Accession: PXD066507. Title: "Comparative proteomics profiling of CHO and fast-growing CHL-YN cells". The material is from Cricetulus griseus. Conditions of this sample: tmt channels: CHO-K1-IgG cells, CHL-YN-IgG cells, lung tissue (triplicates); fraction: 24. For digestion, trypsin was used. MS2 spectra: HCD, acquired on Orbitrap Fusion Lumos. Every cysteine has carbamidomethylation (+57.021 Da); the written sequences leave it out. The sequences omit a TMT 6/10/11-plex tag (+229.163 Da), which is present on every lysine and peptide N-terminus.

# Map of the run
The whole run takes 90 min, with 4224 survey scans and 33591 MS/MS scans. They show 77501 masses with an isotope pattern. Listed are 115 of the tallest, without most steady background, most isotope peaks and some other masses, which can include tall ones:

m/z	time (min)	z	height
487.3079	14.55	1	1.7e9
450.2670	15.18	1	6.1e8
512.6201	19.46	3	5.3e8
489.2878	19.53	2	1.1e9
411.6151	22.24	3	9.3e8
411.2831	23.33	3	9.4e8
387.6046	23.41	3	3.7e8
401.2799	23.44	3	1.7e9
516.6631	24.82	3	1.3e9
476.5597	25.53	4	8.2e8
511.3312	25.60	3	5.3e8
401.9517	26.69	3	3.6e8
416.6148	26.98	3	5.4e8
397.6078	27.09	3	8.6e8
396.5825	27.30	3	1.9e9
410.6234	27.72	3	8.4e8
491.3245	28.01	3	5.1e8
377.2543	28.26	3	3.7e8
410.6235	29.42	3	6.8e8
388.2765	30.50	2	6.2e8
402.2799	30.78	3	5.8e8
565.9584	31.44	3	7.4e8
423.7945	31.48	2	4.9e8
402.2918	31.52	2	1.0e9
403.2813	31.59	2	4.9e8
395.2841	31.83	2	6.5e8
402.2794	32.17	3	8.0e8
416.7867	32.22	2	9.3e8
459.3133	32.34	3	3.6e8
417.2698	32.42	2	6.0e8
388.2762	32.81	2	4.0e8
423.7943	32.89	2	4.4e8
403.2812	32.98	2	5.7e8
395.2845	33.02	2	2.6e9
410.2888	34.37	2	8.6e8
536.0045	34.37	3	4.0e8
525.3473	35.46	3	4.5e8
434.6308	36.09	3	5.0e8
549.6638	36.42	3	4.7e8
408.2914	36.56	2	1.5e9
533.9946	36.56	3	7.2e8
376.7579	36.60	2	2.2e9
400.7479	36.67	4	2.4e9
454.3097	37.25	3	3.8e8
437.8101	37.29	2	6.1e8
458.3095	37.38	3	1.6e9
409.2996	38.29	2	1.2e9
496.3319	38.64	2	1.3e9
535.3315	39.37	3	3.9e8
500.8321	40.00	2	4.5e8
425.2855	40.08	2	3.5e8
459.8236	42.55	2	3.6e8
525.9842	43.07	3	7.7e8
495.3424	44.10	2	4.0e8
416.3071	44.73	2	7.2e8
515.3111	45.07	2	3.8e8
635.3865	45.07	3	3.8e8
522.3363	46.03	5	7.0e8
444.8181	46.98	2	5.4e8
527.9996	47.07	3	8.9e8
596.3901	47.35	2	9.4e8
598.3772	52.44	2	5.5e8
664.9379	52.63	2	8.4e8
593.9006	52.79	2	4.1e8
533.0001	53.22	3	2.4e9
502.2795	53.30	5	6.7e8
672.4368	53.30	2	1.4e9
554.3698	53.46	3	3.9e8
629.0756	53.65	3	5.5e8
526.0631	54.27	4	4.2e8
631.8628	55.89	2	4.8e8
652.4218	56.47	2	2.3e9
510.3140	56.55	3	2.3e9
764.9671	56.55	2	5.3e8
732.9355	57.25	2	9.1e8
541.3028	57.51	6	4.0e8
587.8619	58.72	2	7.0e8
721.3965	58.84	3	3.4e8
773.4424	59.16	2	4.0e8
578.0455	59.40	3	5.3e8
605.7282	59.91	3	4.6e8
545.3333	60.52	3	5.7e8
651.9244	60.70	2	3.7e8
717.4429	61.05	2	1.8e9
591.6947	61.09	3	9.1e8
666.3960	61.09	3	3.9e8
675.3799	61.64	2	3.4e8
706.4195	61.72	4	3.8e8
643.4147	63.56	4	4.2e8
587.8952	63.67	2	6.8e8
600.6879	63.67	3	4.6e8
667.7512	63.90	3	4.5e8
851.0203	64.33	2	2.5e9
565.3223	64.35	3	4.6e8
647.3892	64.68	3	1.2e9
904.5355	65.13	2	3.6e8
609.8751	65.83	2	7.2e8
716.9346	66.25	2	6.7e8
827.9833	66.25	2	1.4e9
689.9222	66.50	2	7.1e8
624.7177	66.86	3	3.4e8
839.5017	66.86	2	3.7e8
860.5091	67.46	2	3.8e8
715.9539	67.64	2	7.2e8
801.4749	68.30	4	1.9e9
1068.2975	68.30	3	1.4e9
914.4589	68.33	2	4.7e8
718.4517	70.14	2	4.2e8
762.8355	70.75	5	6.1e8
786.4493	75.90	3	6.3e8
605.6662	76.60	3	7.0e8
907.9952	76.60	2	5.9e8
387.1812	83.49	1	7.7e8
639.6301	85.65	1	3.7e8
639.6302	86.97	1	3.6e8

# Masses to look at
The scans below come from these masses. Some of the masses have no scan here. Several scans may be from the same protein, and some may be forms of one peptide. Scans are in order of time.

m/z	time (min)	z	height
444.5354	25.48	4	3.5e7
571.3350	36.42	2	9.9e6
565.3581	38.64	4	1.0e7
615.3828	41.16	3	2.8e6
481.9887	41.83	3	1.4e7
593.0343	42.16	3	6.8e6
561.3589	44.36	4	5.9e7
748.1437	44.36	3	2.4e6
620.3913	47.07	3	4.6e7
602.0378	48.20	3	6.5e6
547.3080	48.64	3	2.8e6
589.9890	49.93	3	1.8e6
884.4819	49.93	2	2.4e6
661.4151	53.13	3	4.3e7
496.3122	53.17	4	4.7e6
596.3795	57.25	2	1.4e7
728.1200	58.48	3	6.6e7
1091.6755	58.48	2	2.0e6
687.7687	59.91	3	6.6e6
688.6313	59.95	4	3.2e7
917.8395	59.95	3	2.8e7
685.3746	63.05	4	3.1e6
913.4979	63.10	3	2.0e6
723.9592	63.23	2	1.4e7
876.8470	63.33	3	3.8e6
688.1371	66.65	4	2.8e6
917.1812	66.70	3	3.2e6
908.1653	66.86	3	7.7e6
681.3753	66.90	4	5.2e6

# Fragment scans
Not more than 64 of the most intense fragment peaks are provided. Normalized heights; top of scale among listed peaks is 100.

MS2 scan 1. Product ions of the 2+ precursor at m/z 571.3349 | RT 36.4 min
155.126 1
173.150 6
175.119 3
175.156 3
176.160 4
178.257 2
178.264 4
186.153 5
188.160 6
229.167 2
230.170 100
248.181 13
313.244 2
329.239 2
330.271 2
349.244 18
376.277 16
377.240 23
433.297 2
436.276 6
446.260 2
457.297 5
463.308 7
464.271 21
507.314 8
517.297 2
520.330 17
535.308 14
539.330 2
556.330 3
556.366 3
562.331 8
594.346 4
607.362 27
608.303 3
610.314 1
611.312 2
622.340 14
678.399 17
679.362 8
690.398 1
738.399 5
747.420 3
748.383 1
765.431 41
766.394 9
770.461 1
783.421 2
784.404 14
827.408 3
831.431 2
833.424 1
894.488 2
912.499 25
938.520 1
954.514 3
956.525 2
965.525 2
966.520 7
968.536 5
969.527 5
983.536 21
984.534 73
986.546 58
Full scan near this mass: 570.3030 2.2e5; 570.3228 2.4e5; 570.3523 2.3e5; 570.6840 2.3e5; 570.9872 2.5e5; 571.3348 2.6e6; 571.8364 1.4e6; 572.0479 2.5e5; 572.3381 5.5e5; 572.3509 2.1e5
Plausible peptides:
- FSASGSK	99%
Peak identities:
tag ion 230.170
y6 765.431
y4 607.362
b1 377.240
b2 464.271
a1 349.244
y3 520.330
y5 678.399
y1 376.277
b4 622.340
b3 535.308
b6 766.394
parent-H2O(2+) 562.331
b5 679.362
a3 507.314
y2 463.308
a2 436.276
a6 738.399
a4 594.346
y6-H2O 747.420
b2-H2O 446.260
b3-H2O 517.297
b6-H2O 748.383

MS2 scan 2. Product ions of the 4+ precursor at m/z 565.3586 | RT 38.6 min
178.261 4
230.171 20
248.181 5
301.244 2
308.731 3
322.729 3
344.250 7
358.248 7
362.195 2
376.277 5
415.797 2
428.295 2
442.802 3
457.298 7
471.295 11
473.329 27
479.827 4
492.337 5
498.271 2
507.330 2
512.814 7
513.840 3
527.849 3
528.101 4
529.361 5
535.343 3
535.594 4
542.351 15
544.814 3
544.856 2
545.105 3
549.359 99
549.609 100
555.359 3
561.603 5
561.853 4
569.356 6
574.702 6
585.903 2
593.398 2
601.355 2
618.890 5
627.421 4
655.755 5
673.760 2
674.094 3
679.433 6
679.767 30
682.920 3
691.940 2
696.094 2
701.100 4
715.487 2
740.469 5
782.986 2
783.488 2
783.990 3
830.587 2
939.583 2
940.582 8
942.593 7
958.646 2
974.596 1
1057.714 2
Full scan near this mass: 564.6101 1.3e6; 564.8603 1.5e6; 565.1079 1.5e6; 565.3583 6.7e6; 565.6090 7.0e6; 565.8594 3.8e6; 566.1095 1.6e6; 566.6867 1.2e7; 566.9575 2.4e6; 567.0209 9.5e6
Plausible peptides:
- GKAPEM(ox)IVQKPK	99%
Peak identities:
parent-CH4SO(4+) iso1 549.609
parent-CH4SO(4+) 549.359
y2 473.329
tag ion 230.171
b5(2+) 471.295
b3(2+) 358.248
y1 376.277
y5(2+) 529.361
b2-NH3 627.421
y4(2+) 479.827
b6(2+) 544.814
b2(2+) 322.729
b7(2+) 601.355
y4 958.646
y6(2+) 585.903
b3 715.487
y3(2+) 415.797
y3 830.587
y5 1057.714

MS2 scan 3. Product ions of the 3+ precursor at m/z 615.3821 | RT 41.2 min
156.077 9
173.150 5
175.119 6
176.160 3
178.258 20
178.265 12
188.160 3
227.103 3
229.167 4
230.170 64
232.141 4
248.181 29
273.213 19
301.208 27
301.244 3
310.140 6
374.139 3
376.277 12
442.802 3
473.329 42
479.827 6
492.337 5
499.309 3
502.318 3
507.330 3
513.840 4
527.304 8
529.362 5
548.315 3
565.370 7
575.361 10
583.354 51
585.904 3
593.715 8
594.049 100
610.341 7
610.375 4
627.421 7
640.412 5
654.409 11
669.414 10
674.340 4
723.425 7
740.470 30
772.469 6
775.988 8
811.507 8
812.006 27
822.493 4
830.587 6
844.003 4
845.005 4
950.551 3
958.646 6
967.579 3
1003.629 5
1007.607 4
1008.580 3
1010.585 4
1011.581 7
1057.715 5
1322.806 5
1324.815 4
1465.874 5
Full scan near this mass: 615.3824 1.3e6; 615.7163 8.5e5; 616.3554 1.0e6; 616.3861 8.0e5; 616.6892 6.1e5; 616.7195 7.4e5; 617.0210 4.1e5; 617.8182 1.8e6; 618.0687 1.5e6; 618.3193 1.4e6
Compared with scan 2, this peptide measures about 414.28 Da lighter. Shared peaks include scan 2's y1, y2, y3, y4, y4(2+), y5, y5(2+) and y6(2+). Shifted by that mass: scan 2's b3 to 301.208 (b1 here).
Plausible peptides:
- APEM(ox)IVQKPK	99%
Peak identities:
parent-CH4SO(3+) 594.049
tag ion 230.170
y2 473.329
y9-CH4SO(2+) 740.470
b1 301.208
a1 273.213
y1 376.277
b3 527.304
b5-CH4SO 723.425
b4-CH4SO 610.341
y4(2+) 479.827
y4 958.646
y3 830.587
y9(2+) 772.469
y5 1057.715
y5(2+) 529.362
b4 674.340
b6-CH4SO 822.493
a3 499.309
internal PEM(ox) 374.139
y6(2+) 585.904
b7-CH4SO 950.551

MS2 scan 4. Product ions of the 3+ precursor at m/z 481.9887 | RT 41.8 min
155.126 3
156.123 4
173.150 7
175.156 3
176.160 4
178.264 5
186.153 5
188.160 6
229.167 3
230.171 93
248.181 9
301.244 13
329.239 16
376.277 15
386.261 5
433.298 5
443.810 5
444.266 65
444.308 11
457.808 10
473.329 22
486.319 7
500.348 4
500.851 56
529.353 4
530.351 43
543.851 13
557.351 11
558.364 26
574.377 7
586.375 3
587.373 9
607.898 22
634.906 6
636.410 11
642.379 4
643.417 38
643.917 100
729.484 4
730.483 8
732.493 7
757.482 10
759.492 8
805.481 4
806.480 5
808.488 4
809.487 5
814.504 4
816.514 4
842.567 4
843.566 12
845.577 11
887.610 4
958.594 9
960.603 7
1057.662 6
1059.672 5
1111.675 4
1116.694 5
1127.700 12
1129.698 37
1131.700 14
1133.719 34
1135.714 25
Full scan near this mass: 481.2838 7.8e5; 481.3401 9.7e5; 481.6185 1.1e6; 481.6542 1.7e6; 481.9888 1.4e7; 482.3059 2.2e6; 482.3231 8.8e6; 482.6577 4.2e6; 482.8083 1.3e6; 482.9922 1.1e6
Plausible peptides:
- VDIKGPK	99%
Peak identities:
tag ion 230.171
b2 444.266
y5(2+) 500.851
y3 530.351
y6(2+) 558.364
y2 473.329
b1 329.239
y1 376.277
a1 301.244
y4(2+) 444.308
b3 557.351
b4(2+) 457.808
b5(2+) 486.319
a3 529.353
y4 887.610
internal DIK 586.375

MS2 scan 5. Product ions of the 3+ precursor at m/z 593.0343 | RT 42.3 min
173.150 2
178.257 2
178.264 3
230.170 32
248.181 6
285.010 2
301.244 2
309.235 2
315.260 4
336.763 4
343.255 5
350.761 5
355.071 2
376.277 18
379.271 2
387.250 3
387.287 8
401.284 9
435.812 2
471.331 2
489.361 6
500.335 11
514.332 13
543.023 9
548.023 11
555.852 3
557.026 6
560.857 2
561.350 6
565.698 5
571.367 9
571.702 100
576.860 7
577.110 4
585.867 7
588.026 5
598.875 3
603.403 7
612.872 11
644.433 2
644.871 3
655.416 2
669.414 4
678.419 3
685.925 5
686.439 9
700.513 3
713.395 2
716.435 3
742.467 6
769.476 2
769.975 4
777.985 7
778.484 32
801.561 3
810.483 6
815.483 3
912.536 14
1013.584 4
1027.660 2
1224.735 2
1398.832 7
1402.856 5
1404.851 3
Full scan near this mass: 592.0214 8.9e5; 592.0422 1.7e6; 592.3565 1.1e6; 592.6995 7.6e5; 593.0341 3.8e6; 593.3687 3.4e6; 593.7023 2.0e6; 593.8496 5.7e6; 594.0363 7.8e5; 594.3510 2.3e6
Plausible peptides:
- LKTPEM(ox)NIK	99%
Peak identities:
parent-CH4SO(3+) 571.702
tag ion 230.170
y1 376.277
y6-CH4SO 912.536
b5(2+) 514.332
b3(2+) 401.284
y4-CH4SO 686.439
y3 603.403
y2 489.361
b2(2+) 350.761
b1 343.255
y7-CH4SO 1013.584
a1 315.260
b7(2+) 644.871
b3 801.561
y5-CH4SO 815.483
b2 700.513
b7-CH4SO 1224.735
b5 1027.660

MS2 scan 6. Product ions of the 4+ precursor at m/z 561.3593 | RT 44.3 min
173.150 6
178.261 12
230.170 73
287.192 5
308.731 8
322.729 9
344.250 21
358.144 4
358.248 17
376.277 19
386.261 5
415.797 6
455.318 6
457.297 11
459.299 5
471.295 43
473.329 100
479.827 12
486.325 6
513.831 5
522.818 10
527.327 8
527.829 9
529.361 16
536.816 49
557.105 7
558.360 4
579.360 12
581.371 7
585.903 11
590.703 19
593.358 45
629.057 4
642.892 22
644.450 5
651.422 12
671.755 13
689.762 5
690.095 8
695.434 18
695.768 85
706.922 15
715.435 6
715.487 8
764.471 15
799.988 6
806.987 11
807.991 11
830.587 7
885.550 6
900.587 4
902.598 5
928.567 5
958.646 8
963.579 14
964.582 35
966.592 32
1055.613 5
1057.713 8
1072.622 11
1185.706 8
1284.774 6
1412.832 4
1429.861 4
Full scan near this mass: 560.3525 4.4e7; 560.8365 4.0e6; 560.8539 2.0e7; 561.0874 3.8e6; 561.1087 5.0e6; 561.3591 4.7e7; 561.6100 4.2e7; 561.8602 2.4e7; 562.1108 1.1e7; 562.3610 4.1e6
Against scan 2, this peptide measures about 16.00 Da lighter. The peaks in common include scan 2's y2, y3, y3(2+), y4, y4(2+), y5, y5(2+) and y6(2+). Shifted by that mass, divided by the ion's charge: that scan's b6(2+) to 536.816, b7(2+) to 593.358.
Plausible peptides:
- GKAPEMIVQKPK	99%
Peak identities:
y2 473.329
tag ion 230.170
b6(2+) 536.816
b7(2+) 593.358
b5(2+) 471.295
b8(2+) 642.892
b10(3+) 590.703
y1 376.277
b3(2+) 358.248
y5(2+) 529.361
b9(2+) 706.922
y9(2+) 764.471
y4(2+) 479.827
y7(2+) 651.422
y6(2+) 585.903
b6 1072.622
b2(2+) 322.729
y5 1057.713
y4 958.646
b7 1185.706
b3 715.487
y3 830.587
parent-NH3(4+) 557.105
y3(2+) 415.797
y10(2+) 799.988
b8 1284.774
internal QK 486.325
b10(2+) 885.550
y2-H2O 455.318
b2 644.450
b1 287.192
internal PEM 358.144
b9 1412.832

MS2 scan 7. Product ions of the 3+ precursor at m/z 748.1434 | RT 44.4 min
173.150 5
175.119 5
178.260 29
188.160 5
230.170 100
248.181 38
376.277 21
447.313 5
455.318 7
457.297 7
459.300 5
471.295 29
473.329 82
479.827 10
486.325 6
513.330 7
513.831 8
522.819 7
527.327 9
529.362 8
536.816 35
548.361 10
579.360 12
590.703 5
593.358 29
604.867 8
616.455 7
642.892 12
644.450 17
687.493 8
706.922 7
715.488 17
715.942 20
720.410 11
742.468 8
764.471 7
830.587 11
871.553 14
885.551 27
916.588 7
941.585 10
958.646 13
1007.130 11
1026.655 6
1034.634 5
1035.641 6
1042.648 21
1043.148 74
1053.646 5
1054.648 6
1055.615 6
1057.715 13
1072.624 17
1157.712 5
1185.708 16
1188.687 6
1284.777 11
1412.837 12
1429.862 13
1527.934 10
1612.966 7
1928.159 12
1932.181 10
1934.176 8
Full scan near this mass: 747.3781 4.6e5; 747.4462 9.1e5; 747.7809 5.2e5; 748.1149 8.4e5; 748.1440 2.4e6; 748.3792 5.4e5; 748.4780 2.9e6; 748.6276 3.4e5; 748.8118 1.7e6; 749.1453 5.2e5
The same neutral mass as scan 6, in a different charge state and at about the same time. The peaks in common include scan 6's y1, y2, y3, y4, y4(2+), y5, y5(2+) and y9(2+).
Plausible peptides:
- GKAPEMIVQKPK	99%
Peak identities:
tag ion 230.170
y2 473.329
b6(2+) 536.816
b7(2+) 593.358
b5(2+) 471.295
b10(2+) 885.551
y1 376.277
y8(2+) 715.942
b3 715.488
b2 644.450
b6 1072.624
b7 1185.708
y5 1057.715
y4 958.646
b8(2+) 642.892
b9 1412.837
y3 830.587
b8 1284.777
y9 1527.934
y4(2+) 479.827
b5 941.585
parent-NH3(3+) 742.468
a3 687.493
y5(2+) 529.362
b9(2+) 706.922
y2-H2O 455.318
a2 616.455
y9(2+) 764.471
internal QK 486.325
a7 1157.712

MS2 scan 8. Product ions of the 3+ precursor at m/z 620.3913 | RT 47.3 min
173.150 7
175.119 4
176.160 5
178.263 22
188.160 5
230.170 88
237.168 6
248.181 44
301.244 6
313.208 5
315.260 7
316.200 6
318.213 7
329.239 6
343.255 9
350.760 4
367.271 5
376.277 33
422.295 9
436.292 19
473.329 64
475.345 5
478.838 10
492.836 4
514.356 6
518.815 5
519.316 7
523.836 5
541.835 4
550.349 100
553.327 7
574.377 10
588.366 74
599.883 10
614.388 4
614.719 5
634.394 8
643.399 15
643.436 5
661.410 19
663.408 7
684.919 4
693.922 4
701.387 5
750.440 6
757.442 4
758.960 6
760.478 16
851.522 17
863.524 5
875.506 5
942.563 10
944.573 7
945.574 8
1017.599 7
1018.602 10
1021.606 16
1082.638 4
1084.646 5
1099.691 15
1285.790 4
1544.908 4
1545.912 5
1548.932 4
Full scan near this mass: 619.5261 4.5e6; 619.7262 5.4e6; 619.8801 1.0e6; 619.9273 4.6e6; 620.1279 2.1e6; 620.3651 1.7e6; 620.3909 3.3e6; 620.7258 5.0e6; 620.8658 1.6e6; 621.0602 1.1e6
Plausible peptides:
- IKGNLDVSTPK	99%
Peak identities:
b6(2+) 550.349
tag ion 230.170
y2 473.329
y1 376.277
y4 661.410
b4(2+) 436.292
y5 760.478
b6 1099.691
b8(2+) 643.399
b7(2+) 599.883
y3 574.377
b1 343.255
b8-H2O(2+) 634.394
a1 315.260
y10(2+) 758.960
y10-NH3(2+) 750.440
y2(2+) 237.168
y6 875.506
parent-NH3(3+) 614.719
b9(2+) 693.922
b9-H2O(2+) 684.919
b5(2+) 492.836
b6-NH3(2+) 541.835
b8 1285.790
parent-H2O(3+) 614.388
b2(2+) 350.760

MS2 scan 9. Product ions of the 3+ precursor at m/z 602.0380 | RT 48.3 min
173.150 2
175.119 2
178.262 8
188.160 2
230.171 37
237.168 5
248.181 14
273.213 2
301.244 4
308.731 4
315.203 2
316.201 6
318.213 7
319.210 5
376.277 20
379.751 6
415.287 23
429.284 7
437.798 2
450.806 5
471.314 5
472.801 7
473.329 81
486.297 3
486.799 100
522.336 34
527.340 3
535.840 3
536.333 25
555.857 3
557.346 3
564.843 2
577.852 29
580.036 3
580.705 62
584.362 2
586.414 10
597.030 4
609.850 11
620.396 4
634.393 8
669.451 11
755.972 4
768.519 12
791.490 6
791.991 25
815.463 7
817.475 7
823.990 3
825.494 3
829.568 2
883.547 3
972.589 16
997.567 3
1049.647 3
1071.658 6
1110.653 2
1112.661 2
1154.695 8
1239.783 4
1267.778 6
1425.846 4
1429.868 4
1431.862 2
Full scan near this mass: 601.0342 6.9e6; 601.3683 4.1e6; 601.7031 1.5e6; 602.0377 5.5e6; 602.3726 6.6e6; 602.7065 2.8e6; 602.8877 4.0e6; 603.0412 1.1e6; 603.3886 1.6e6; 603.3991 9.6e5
Plausible peptides:
- GKGGVDVM(ox)LPK	99%
Peak identities:
b6(2+) 486.799
y2 473.329
parent-CH4SO(3+) 580.705
tag ion 230.171
b7(2+) 536.333
internal KG 415.287
y1 376.277
b6 972.589
y5-CH4SO 768.519
y4-CH4SO 669.451
b8(2+) 609.850
y3 586.414
b8-CH4SO 1154.695
b5(2+) 429.284
b4(2+) 379.751
b9-CH4SO 1267.778
b7 1071.658
y2(2+) 237.168
y6-CH4SO 883.547

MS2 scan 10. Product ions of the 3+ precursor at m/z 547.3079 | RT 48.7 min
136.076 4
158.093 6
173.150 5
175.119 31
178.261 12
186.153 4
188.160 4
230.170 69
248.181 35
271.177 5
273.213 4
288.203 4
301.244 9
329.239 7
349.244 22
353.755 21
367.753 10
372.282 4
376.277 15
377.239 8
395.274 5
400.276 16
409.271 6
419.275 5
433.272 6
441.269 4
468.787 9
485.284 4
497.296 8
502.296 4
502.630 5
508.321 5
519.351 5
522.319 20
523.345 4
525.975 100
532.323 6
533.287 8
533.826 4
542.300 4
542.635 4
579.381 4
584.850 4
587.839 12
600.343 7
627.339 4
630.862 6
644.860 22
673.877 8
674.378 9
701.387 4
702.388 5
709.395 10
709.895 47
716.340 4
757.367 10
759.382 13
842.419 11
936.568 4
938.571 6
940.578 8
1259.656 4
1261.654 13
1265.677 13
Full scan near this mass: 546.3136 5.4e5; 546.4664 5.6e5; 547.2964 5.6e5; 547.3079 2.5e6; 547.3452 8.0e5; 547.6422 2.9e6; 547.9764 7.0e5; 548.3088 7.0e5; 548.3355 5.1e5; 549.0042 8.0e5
Plausible peptides:
- FKM(ox)PEMNIR	99%
Peak identities:
parent-CH4SO(3+) 525.975
tag ion 230.170
y1 175.119
a1 349.244
y6 759.382
y7-CH4SO 842.419
b2(2+) 367.753
b1 377.239
y4 533.287
y1-NH3 158.093
y2-NH3 271.177
b3(2+) 441.269
y2 288.203

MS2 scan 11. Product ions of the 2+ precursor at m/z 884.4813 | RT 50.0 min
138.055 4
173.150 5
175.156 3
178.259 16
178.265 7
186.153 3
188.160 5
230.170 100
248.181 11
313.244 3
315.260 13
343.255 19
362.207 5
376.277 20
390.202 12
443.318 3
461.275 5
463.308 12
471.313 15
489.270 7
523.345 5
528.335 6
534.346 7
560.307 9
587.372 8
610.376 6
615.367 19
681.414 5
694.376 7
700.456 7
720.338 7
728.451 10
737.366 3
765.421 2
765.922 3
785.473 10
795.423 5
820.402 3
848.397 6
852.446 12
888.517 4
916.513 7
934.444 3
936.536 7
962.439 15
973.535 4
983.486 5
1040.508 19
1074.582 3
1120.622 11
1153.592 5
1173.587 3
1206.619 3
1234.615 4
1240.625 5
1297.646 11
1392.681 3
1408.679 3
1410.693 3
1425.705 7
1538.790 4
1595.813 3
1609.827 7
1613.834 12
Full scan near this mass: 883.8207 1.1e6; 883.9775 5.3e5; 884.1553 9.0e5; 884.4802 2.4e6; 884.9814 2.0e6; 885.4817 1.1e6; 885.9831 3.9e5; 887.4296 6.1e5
Plausible peptides:
- LQGSIGMGTCASK	99%
Peak identities:
tag ion 230.170
y1 376.277
y8 1040.508
b1 343.255
b4 615.367
b2 471.313
a1 315.260
y6 852.446
y2 463.308
y11 1297.646
b5 728.451
b6 785.473
a4 587.372
y3 534.346
y4 694.376
b7 916.513
y12 1425.705
a5 700.456
b3 528.335
y9 1153.592
y7 983.486
y10 1240.625
y5 795.423
b8 973.535
a7 888.517
b10 1234.615
a10 1206.619
y12-NH3 1408.679
a2 443.318
b9 1074.582
b12 1392.681

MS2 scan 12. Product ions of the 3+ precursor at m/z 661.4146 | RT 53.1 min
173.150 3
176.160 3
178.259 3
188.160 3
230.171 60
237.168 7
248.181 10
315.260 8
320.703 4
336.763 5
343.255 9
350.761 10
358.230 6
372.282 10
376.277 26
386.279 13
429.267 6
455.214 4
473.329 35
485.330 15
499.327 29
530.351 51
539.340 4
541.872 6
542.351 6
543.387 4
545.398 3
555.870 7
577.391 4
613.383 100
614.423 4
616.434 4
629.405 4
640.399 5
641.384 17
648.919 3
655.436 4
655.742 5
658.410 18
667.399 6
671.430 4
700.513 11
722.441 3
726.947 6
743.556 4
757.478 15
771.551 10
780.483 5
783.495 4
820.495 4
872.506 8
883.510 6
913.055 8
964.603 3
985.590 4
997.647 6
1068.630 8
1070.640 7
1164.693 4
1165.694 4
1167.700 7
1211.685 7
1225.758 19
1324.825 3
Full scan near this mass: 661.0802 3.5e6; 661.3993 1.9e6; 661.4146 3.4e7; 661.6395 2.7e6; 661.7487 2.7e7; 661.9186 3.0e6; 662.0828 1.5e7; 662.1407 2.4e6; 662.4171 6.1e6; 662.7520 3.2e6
Plausible peptides:
- IKAPELDVQGPK	99%
Peak identities:
b7(2+) 613.383
tag ion 230.171
y3 530.351
y2 473.329
b5(2+) 499.327
y1 376.277
b7 1225.758
y4 658.410
y4-NH3 641.384
y5 757.478
b3(2+) 386.279
b2 700.513
b2(2+) 350.761
b3 771.551
b1 343.255
a1 315.260
y6 872.506
y9 1211.685
b6(2+) 555.870
y2(2+) 237.168
b9(2+) 726.947
b5 997.647
y4-H2O 640.399
parent-NH3(3+) 655.742
y7 985.590
internal PELD 455.214
y11(2+) 820.495
a3 743.556
b8 1324.825

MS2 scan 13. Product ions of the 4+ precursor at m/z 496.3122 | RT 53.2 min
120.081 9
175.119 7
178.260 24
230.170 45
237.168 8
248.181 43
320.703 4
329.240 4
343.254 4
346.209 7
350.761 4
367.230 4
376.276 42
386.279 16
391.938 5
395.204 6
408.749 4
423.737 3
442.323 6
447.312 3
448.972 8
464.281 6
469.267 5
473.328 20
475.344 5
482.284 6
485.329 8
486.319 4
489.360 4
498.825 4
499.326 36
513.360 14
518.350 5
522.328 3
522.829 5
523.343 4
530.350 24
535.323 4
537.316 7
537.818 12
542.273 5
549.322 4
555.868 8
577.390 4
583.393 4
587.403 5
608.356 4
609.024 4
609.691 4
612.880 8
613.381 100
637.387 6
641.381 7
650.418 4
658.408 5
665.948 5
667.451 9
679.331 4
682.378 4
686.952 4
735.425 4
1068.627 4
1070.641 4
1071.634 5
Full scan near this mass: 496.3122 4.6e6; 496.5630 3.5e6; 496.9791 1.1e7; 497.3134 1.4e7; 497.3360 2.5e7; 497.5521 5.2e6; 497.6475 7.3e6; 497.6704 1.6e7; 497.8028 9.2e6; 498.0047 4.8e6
Same neutral mass as scan 12, at another charge and at about the same time. Recurring here: scan 12's b5(2+), b6(2+), b7(2+), y1, y2, y2(2+), y3 and y4.
Plausible peptides:
- IKAPELDVQGPK	99%
Peak identities:
b7(2+) 613.381
tag ion 230.170
y1 376.276
b5(2+) 499.326
y3 530.350
y2 473.328
b3(2+) 386.279
y2(2+) 237.168
b6(2+) 555.868
y4-NH3 641.381
y4 658.408
b2(2+) 350.761
b1 343.254

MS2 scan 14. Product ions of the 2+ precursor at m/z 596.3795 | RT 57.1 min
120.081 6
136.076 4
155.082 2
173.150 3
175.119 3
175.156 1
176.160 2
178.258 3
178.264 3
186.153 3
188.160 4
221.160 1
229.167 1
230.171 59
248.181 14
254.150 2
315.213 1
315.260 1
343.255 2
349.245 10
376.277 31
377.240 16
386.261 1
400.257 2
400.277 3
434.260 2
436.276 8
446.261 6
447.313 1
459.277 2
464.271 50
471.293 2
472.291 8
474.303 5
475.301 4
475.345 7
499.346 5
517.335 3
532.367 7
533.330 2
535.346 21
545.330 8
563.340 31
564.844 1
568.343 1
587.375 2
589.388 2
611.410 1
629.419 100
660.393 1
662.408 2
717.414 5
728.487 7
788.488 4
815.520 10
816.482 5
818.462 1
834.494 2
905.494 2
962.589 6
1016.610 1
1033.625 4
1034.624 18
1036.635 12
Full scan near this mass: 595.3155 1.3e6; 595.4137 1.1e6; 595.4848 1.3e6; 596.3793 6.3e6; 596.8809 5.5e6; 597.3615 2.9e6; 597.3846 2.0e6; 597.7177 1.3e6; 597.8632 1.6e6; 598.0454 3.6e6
Plausible peptides:
- FSVPGVK	99%
Peak identities:
y4 629.419
tag ion 230.171
b2 464.271
y1 376.277
b3 563.340
a3 535.346
b1 377.240
y6 815.520
a1 349.245
a2 436.276
b3-H2O 545.330
y3 532.367
y5 728.487
y2 475.345
F immonium 120.081
b2-H2O 446.261
b5 717.414
b6 816.482
a6 788.488
internal PG 155.082
internal VPG 254.150
parent-H2O(2+) 587.375
y4-H2O 611.410
y4(2+) 315.213
b4 660.393

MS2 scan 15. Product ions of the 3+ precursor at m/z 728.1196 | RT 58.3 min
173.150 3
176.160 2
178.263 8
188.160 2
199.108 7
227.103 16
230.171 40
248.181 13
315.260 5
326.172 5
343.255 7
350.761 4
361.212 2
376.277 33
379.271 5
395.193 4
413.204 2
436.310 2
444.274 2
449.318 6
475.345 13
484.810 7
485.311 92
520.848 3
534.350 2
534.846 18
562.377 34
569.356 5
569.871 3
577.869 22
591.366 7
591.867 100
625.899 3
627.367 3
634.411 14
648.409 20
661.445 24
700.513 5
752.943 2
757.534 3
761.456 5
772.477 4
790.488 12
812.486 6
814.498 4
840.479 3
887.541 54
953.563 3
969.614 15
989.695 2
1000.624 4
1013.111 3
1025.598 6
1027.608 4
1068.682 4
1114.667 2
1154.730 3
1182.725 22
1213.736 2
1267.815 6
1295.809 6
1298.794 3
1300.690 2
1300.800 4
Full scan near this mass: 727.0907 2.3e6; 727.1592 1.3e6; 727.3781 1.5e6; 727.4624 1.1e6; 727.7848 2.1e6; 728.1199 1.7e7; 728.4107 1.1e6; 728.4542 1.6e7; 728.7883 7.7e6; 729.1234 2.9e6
Plausible peptides:
- LKGPDVNLPEVSVK	99%
Peak identities:
b7(2+) 591.867
b5(2+) 485.311
y6 887.541
tag ion 230.171
y3 562.377
y1 376.277
y4 661.445
b7 1182.725
b8(2+) 648.409
b6(2+) 534.846
internal PE 227.103
b5 969.614
y2 475.345
y5 790.488
internal PE-CO 199.108
b1 343.255
a8 1267.815
b8 1295.809
b2 700.513
internal PEV 326.172
b3(2+) 379.271
b10(2+) 761.456
a1 315.260
b6 1068.682
y7 1000.624
b2(2+) 350.761
y5-H2O 772.477
a7 1154.730
b3 757.534
internal KGPD 627.367
y9 1213.736
y8 1114.667
internal PEVS 413.204
y6(2+) 444.274
b10-NH3(2+) 752.943

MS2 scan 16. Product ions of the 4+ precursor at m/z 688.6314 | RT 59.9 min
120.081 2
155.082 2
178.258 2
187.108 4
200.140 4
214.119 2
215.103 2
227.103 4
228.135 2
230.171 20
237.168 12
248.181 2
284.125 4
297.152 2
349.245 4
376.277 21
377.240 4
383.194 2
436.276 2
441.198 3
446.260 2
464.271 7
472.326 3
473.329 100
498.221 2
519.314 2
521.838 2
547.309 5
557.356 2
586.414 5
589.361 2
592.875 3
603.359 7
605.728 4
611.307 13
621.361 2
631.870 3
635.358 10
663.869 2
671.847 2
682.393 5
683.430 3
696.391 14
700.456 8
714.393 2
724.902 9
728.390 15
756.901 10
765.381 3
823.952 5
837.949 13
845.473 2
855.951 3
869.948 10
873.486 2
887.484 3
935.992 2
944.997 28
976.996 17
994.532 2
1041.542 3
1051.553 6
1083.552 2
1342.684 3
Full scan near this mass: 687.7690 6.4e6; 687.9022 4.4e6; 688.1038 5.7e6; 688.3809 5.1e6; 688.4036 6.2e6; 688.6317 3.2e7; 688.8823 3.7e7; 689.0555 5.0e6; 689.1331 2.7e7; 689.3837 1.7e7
Plausible peptides:
- FSM(ox)PGFKGEGPEVDVNLPK	99%
Peak identities:
y2 473.329
y1 376.277
tag ion 230.171
b14(2+) 976.996
b9(2+) 728.390
b3 611.307
y2(2+) 237.168
b7(2+) 635.358
b12(2+) 869.948
b10(2+) 756.901
y4 700.456
b2 464.271
y3 586.414
b3-CH4SO 547.309
b1 377.240
internal PE 227.103
internal VD-CO 187.108
internal EGP 284.125
internal NL-CO 200.140
a1 349.245
y4-NH3 683.430
internal PEVD 441.198
b5 765.381
b8(2+) 663.869
internal VN 214.119
internal VD 215.103
b2-H2O 446.260
internal PGFKGE 845.473
b16(2+) 1083.552
internal PG 155.082
F immonium 120.081
internal GPEV 383.194
a2 436.276
internal NL 228.135

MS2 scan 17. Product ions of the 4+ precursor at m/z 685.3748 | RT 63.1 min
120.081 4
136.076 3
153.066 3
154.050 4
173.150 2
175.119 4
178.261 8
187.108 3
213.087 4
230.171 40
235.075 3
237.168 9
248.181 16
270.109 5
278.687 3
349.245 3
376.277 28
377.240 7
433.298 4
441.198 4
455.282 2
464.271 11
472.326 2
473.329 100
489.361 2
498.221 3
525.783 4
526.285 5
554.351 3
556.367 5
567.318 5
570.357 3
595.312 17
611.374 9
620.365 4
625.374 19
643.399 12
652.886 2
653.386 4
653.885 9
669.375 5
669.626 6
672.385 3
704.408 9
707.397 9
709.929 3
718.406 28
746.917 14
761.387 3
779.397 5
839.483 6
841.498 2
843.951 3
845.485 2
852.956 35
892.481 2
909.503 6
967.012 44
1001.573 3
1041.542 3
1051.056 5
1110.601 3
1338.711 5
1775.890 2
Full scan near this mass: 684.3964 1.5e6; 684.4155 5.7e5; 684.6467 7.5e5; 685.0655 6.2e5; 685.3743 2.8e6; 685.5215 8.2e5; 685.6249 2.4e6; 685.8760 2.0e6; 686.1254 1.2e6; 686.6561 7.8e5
Plausible peptides:
- FSMPSLKGEGPDLDVSM(ox)PK	99%
Peak identities:
y2 473.329
b14(2+) 967.012
tag ion 230.171
b12(2+) 852.956
b9(2+) 718.406
y1 376.277
b7(2+) 625.374
b3 595.312
b10(2+) 746.917
y4-CH4SO 643.399
b2 464.271
y2(2+) 237.168
y4 707.397
b8(2+) 653.885
b1 377.240
parent-CH4SO(4+) iso1 669.626
b13(2+) 909.503
internal GPD 270.109
b16-H2O(2+) 1051.056
y3-CH4SO 556.367
b5 779.397
parent-CH4SO(4+) 669.375
a3 567.318
F immonium 120.081
y3 620.365
internal PDLD 441.198
internal PD 213.087
b5-H2O 761.387
b12-H2O(2+) 843.951
internal VS 187.108
internal SM(ox) 235.075
a1 349.245
b6 892.481
internal PSLKGE 841.498

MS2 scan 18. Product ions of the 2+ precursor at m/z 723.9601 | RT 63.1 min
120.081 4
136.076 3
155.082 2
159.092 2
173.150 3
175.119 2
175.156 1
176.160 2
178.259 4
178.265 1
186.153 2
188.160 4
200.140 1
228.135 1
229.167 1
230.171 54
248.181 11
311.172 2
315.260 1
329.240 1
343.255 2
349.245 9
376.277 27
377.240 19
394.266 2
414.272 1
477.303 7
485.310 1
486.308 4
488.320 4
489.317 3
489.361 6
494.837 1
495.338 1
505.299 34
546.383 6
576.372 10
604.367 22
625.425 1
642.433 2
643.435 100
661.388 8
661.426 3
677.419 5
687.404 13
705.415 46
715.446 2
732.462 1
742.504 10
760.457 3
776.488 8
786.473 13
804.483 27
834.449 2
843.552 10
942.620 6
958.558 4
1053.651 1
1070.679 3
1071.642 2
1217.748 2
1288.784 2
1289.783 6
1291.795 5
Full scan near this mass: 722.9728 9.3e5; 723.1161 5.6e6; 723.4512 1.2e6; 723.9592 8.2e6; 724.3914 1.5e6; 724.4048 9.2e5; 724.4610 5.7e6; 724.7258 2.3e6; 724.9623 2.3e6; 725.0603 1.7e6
Plausible peptides:
- FQVTVPGIK	99%
Peak identities:
y4 643.435
tag ion 230.171
b4 705.415
b2 505.299
b5 804.483
y1 376.277
b3 604.367
b1 377.240
b5-H2O 786.473
b4-H2O 687.404
y6 843.552
y5 742.504
a3 576.372
a1 349.245
a5 776.488
a2 477.303
y7 942.620
y3 546.383
y2 489.361
a4 677.419
b7 958.558
F immonium 120.081
y8 1070.679
b8 1071.642
parent-NH3(2+) 715.446
internal PG 155.082
y8-NH3 1053.651
internal QV 228.135
internal QV-CO 200.140
y4-H2O 625.425

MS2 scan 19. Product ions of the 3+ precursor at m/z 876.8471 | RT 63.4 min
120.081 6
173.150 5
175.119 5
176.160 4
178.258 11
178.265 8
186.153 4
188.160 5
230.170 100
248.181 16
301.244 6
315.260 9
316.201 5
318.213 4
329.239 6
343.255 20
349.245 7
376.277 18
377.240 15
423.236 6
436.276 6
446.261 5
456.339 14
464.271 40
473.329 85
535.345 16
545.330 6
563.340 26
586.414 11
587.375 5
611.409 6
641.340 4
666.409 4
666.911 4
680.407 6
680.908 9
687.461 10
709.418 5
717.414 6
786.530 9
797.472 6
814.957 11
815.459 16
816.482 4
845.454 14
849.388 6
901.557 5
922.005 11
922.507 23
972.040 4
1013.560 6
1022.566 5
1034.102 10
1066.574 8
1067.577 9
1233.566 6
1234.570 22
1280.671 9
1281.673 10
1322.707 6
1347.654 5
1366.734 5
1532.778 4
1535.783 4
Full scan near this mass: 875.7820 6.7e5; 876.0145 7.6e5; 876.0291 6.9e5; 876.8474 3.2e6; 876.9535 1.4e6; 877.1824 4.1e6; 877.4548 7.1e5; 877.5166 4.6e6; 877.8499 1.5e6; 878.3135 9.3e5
Compared with scan 14, this peptide measures about 1436.78 Da heavier. Shared peaks include that scan's b1, b2, b3, b5, b6 and y1.
Plausible peptides:
- FSVPGVKGEGPDVDVTLPK	99%
Peak identities:
tag ion 230.170
y2 473.329
b2 464.271
b3 563.340
b14(2+) iso1 922.507
y1 376.277
b12(2+) iso1 815.459
a3 535.345
b1 377.240
y3 586.414
b14(2+) 922.005
b12(2+) 814.957
y4 687.461
b9(2+) iso1 680.908
y5 786.530
a1 349.245
b9(2+) 680.407
internal PGVK 611.409
b5 717.414
a2 436.276
F immonium 120.081
b3-H2O 545.330
internal PGVKGE 797.472
b7(2+) 587.375
b2-H2O 446.261
y6 901.557
b6 816.482

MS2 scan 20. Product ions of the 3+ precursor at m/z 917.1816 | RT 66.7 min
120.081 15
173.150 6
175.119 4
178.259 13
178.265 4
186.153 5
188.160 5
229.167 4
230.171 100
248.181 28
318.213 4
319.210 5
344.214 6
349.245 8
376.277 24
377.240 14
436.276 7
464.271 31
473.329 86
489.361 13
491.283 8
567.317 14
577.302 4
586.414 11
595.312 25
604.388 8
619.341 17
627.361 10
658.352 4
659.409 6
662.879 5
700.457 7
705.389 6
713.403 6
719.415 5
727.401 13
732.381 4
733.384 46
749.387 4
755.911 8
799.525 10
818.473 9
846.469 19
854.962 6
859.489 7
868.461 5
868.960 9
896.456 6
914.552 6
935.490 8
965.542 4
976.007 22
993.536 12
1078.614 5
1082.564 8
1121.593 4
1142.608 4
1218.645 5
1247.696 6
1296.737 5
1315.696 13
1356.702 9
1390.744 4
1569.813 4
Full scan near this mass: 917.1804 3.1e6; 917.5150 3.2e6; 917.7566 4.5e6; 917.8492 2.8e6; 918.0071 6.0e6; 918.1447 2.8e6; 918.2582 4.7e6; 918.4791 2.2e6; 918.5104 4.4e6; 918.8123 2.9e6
Plausible peptides:
- FSMPGFKAEGPEVDVNLPK	99%
Peak identities:
tag ion 230.171
y2 473.329
b2 464.271
b3 595.312
y1 376.277
b14(2+) 976.007
F immonium 120.081
b1 377.240
a3 567.317
b9(2+) 727.401
y3 586.414
b7(2+) 627.361
y5 799.525
b12(2+) 868.960
a1 349.245
b16(2+) 1082.564
b10(2+) 755.911
y4 700.457
internal PGFKAE 859.489
a2 436.276
internal PGFK 659.409
y6 914.552
b6 896.456
a6 868.461
y10 1296.737
b8(2+) 662.879
b3-H2O 577.302
b5 749.387

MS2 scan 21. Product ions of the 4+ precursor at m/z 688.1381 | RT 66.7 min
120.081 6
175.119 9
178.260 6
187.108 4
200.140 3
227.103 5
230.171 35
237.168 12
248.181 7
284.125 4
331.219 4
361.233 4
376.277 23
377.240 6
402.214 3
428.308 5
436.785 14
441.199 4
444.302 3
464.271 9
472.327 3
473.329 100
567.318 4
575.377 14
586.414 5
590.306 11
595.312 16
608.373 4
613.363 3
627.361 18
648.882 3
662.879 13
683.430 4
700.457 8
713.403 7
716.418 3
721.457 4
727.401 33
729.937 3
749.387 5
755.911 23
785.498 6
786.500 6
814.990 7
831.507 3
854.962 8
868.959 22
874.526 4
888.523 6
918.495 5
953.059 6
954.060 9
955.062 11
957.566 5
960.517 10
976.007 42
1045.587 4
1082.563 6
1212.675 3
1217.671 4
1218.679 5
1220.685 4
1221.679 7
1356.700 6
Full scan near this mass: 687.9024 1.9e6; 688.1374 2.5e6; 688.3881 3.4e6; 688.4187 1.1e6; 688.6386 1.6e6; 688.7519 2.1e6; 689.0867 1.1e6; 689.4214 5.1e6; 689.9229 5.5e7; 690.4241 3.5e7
The same neutral mass as scan 20, in a different charge state and at about the same time. Shared peaks include that scan's b10(2+), b12(2+), b14(2+), b16(2+), y1, y2, y3 and y4.
Plausible peptides:
- FSMPGFKAEGPEVDVNLPK	99%
Peak identities:
y2 473.329
b14(2+) 976.007
tag ion 230.171
b9(2+) 727.401
y1 376.277
b10(2+) 755.911
b12(2+) 868.959
b7(2+) 627.361
b3 595.312
b8(2+) 662.879
y2(2+) 237.168
b2 464.271
y4 700.457
b16(2+) 1082.563
F immonium 120.081
b1 377.240
internal PE 227.103
y3 586.414
b5 749.387
b13(2+) 918.495
internal PEVD 441.199
internal EGP 284.125
a3 567.318
y4-NH3 683.430

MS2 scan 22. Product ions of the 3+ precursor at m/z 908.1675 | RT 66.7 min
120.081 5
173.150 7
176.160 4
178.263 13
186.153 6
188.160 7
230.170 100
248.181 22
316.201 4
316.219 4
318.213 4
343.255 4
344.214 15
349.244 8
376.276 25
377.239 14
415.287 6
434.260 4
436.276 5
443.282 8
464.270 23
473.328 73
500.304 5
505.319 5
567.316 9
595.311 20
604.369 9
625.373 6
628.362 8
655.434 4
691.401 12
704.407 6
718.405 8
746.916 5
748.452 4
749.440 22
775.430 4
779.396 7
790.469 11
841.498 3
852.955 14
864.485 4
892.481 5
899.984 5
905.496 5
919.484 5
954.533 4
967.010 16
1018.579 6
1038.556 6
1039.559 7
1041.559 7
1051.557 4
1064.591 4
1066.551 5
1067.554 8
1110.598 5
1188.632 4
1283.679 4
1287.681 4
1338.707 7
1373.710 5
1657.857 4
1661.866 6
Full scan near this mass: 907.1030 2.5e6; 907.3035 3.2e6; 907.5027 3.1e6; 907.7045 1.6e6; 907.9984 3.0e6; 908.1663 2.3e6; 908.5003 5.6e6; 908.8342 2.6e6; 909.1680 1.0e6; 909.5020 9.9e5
Compared with scan 17, the neutral mass is about 15.99 Da lighter. Shared peaks include scan 17's b6, b7(2+), b9(2+), b10(2+), b12(2+), b14(2+), y1 and y2. Shifted by that mass: scan 17's y3 to 604.369, y4 to 691.401.
Plausible peptides:
- FSMPSLKGEGPDLDVSMPK	99%
Peak identities:
tag ion 230.170
y2 473.328
y1 376.276
b2 464.270
b3 595.311
b14(2+) 967.010
b12(2+) 852.955
b1 377.239
y4 691.401
y5 790.469
y3 604.369
a1 349.244
b9(2+) 718.405
b5 779.396
internal KG 415.287
b7(2+) 625.373
y7 1018.579
a2 436.276
y6 905.496
F immonium 120.081
b6 892.481
b10(2+) 746.916
y16(2+) 1064.591
b16-NH3(2+) 1051.557
y10 1287.681
a6 864.485
internal PSLK 655.434
internal PSLKGE 841.498
Further peaks fit a co-eluting peptide: NVGQFSGFPFEK, charge 2, m/z 908.00; its peaks: b2 443.282, b3 500.304, y2 505.319, b4 628.362, y4 749.440, b5 775.430, b7 919.484, b8 1066.551

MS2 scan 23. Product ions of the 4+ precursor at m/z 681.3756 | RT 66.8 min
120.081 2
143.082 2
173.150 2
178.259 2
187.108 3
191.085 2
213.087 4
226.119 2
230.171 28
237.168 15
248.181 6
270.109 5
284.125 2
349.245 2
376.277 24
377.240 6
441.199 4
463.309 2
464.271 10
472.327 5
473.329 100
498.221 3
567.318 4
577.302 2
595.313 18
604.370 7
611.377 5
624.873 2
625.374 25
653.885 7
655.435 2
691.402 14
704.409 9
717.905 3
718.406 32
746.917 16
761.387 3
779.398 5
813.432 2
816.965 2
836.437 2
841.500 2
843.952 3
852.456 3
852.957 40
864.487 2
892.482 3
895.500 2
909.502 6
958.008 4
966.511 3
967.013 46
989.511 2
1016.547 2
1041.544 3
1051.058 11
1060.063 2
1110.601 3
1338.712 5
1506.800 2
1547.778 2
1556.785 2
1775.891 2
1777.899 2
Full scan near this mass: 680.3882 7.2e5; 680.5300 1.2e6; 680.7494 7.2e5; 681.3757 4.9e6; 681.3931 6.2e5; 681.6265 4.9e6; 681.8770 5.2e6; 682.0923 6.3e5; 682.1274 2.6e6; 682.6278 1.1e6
The same neutral mass as scan 22, at another charge and at about the same time. The peaks in common include that scan's b9(2+), b10(2+), b12(2+), b14(2+), y1, y2, y3 and y4.
Plausible peptides:
- FSMPSLKGEGPDLDVSMPK	99%
Peak identities:
y2 473.329
b14(2+) 967.013
b12(2+) 852.957
b9(2+) 718.406
tag ion 230.171
b7(2+) 625.374
y1 376.277
b3 595.313
b10(2+) 746.917
y2(2+) 237.168
y4 691.402
b16-H2O(2+) 1051.058
b2 464.271
b8(2+) 653.885
y3 604.370
b1 377.240
b13(2+) 909.502
b5 779.398
internal GPD 270.109
internal PDLD 441.199
b14-H2O(2+) 958.008
internal PD 213.087
b12-H2O(2+) 843.952
internal VS 187.108
b5-H2O 761.387
b6 892.482
a1 349.245
internal PSLK 655.435
F immonium 120.081
internal PSLKGE 841.500
b16(2+) 1060.063
b15(2+) 1016.547
b3-H2O 577.302
internal EGP 284.125
a6 864.487

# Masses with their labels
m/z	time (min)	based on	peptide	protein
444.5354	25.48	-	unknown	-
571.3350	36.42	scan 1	FSASGSK	Ahnak
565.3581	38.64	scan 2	GKAPEM(ox)IVQKPK	Ahnak
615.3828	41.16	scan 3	APEM(ox)IVQKPK	Ahnak
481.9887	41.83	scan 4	VDIKGPK	Ahnak
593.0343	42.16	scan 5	LKTPEM(ox)NIK	Ahnak
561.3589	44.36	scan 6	GKAPEMIVQKPK	Ahnak
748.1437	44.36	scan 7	GKAPEMIVQKPK	Ahnak
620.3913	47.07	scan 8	IKGNLDVSTPK	Ahnak
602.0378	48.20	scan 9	GKGGVDVM(ox)LPK	Ahnak
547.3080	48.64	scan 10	FKM(ox)PEMNIR	Ahnak
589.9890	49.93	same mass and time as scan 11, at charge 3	LQGSIGMGTCASK	Ahnak
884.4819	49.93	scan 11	LQGSIGMGTCASK	Ahnak
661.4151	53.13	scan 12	IKAPELDVQGPK	Ahnak
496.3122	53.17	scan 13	IKAPELDVQGPK	Ahnak
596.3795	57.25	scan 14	FSVPGVK	Ahnak
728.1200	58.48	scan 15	LKGPDVNLPEVSVK	Ahnak
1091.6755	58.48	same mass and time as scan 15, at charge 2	LKGPDVNLPEVSVK	Ahnak
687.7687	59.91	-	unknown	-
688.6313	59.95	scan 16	FSM(ox)PGFKGEGPEVDVNLPK	Ahnak
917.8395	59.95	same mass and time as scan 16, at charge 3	FSM(ox)PGFKGEGPEVDVNLPK	Ahnak
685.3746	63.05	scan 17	FSMPSLKGEGPDLDVSM(ox)PK	Ahnak
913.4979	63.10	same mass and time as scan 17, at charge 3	FSMPSLKGEGPDLDVSM(ox)PK	Ahnak
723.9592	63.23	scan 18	FQVTVPGIK	Ahnak
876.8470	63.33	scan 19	FSVPGVKGEGPDVDVTLPK	Ahnak
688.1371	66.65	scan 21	FSMPGFKAEGPEVDVNLPK	Ahnak
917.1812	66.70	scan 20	FSMPGFKAEGPEVDVNLPK	Ahnak
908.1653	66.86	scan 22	FSMPSLKGEGPDLDVSMPK	Ahnak
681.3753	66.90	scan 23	FSMPSLKGEGPDLDVSMPK	Ahnak

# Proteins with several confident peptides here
- Scans 1, 2, 3, 4, 5, 6, 7, 8, 9, 10, 11, 12, 13, 14, 15, 16, 17, 18, 19, 20, 21, 22 and 23: 17 peptides of Neuroblast differentiation-associated protein AHNAK isoform X20 (Ahnak, A0A9J7GVT0). These scans cover residues 246-254, 393-405, 441-447, 490-501, 585-595, 600-611, 638-656, 682-695, 757-775, 806-814, 934-942, 1006-1024, 1081-1091, 1101-1107 and 1262-1280 of its 5551 residues.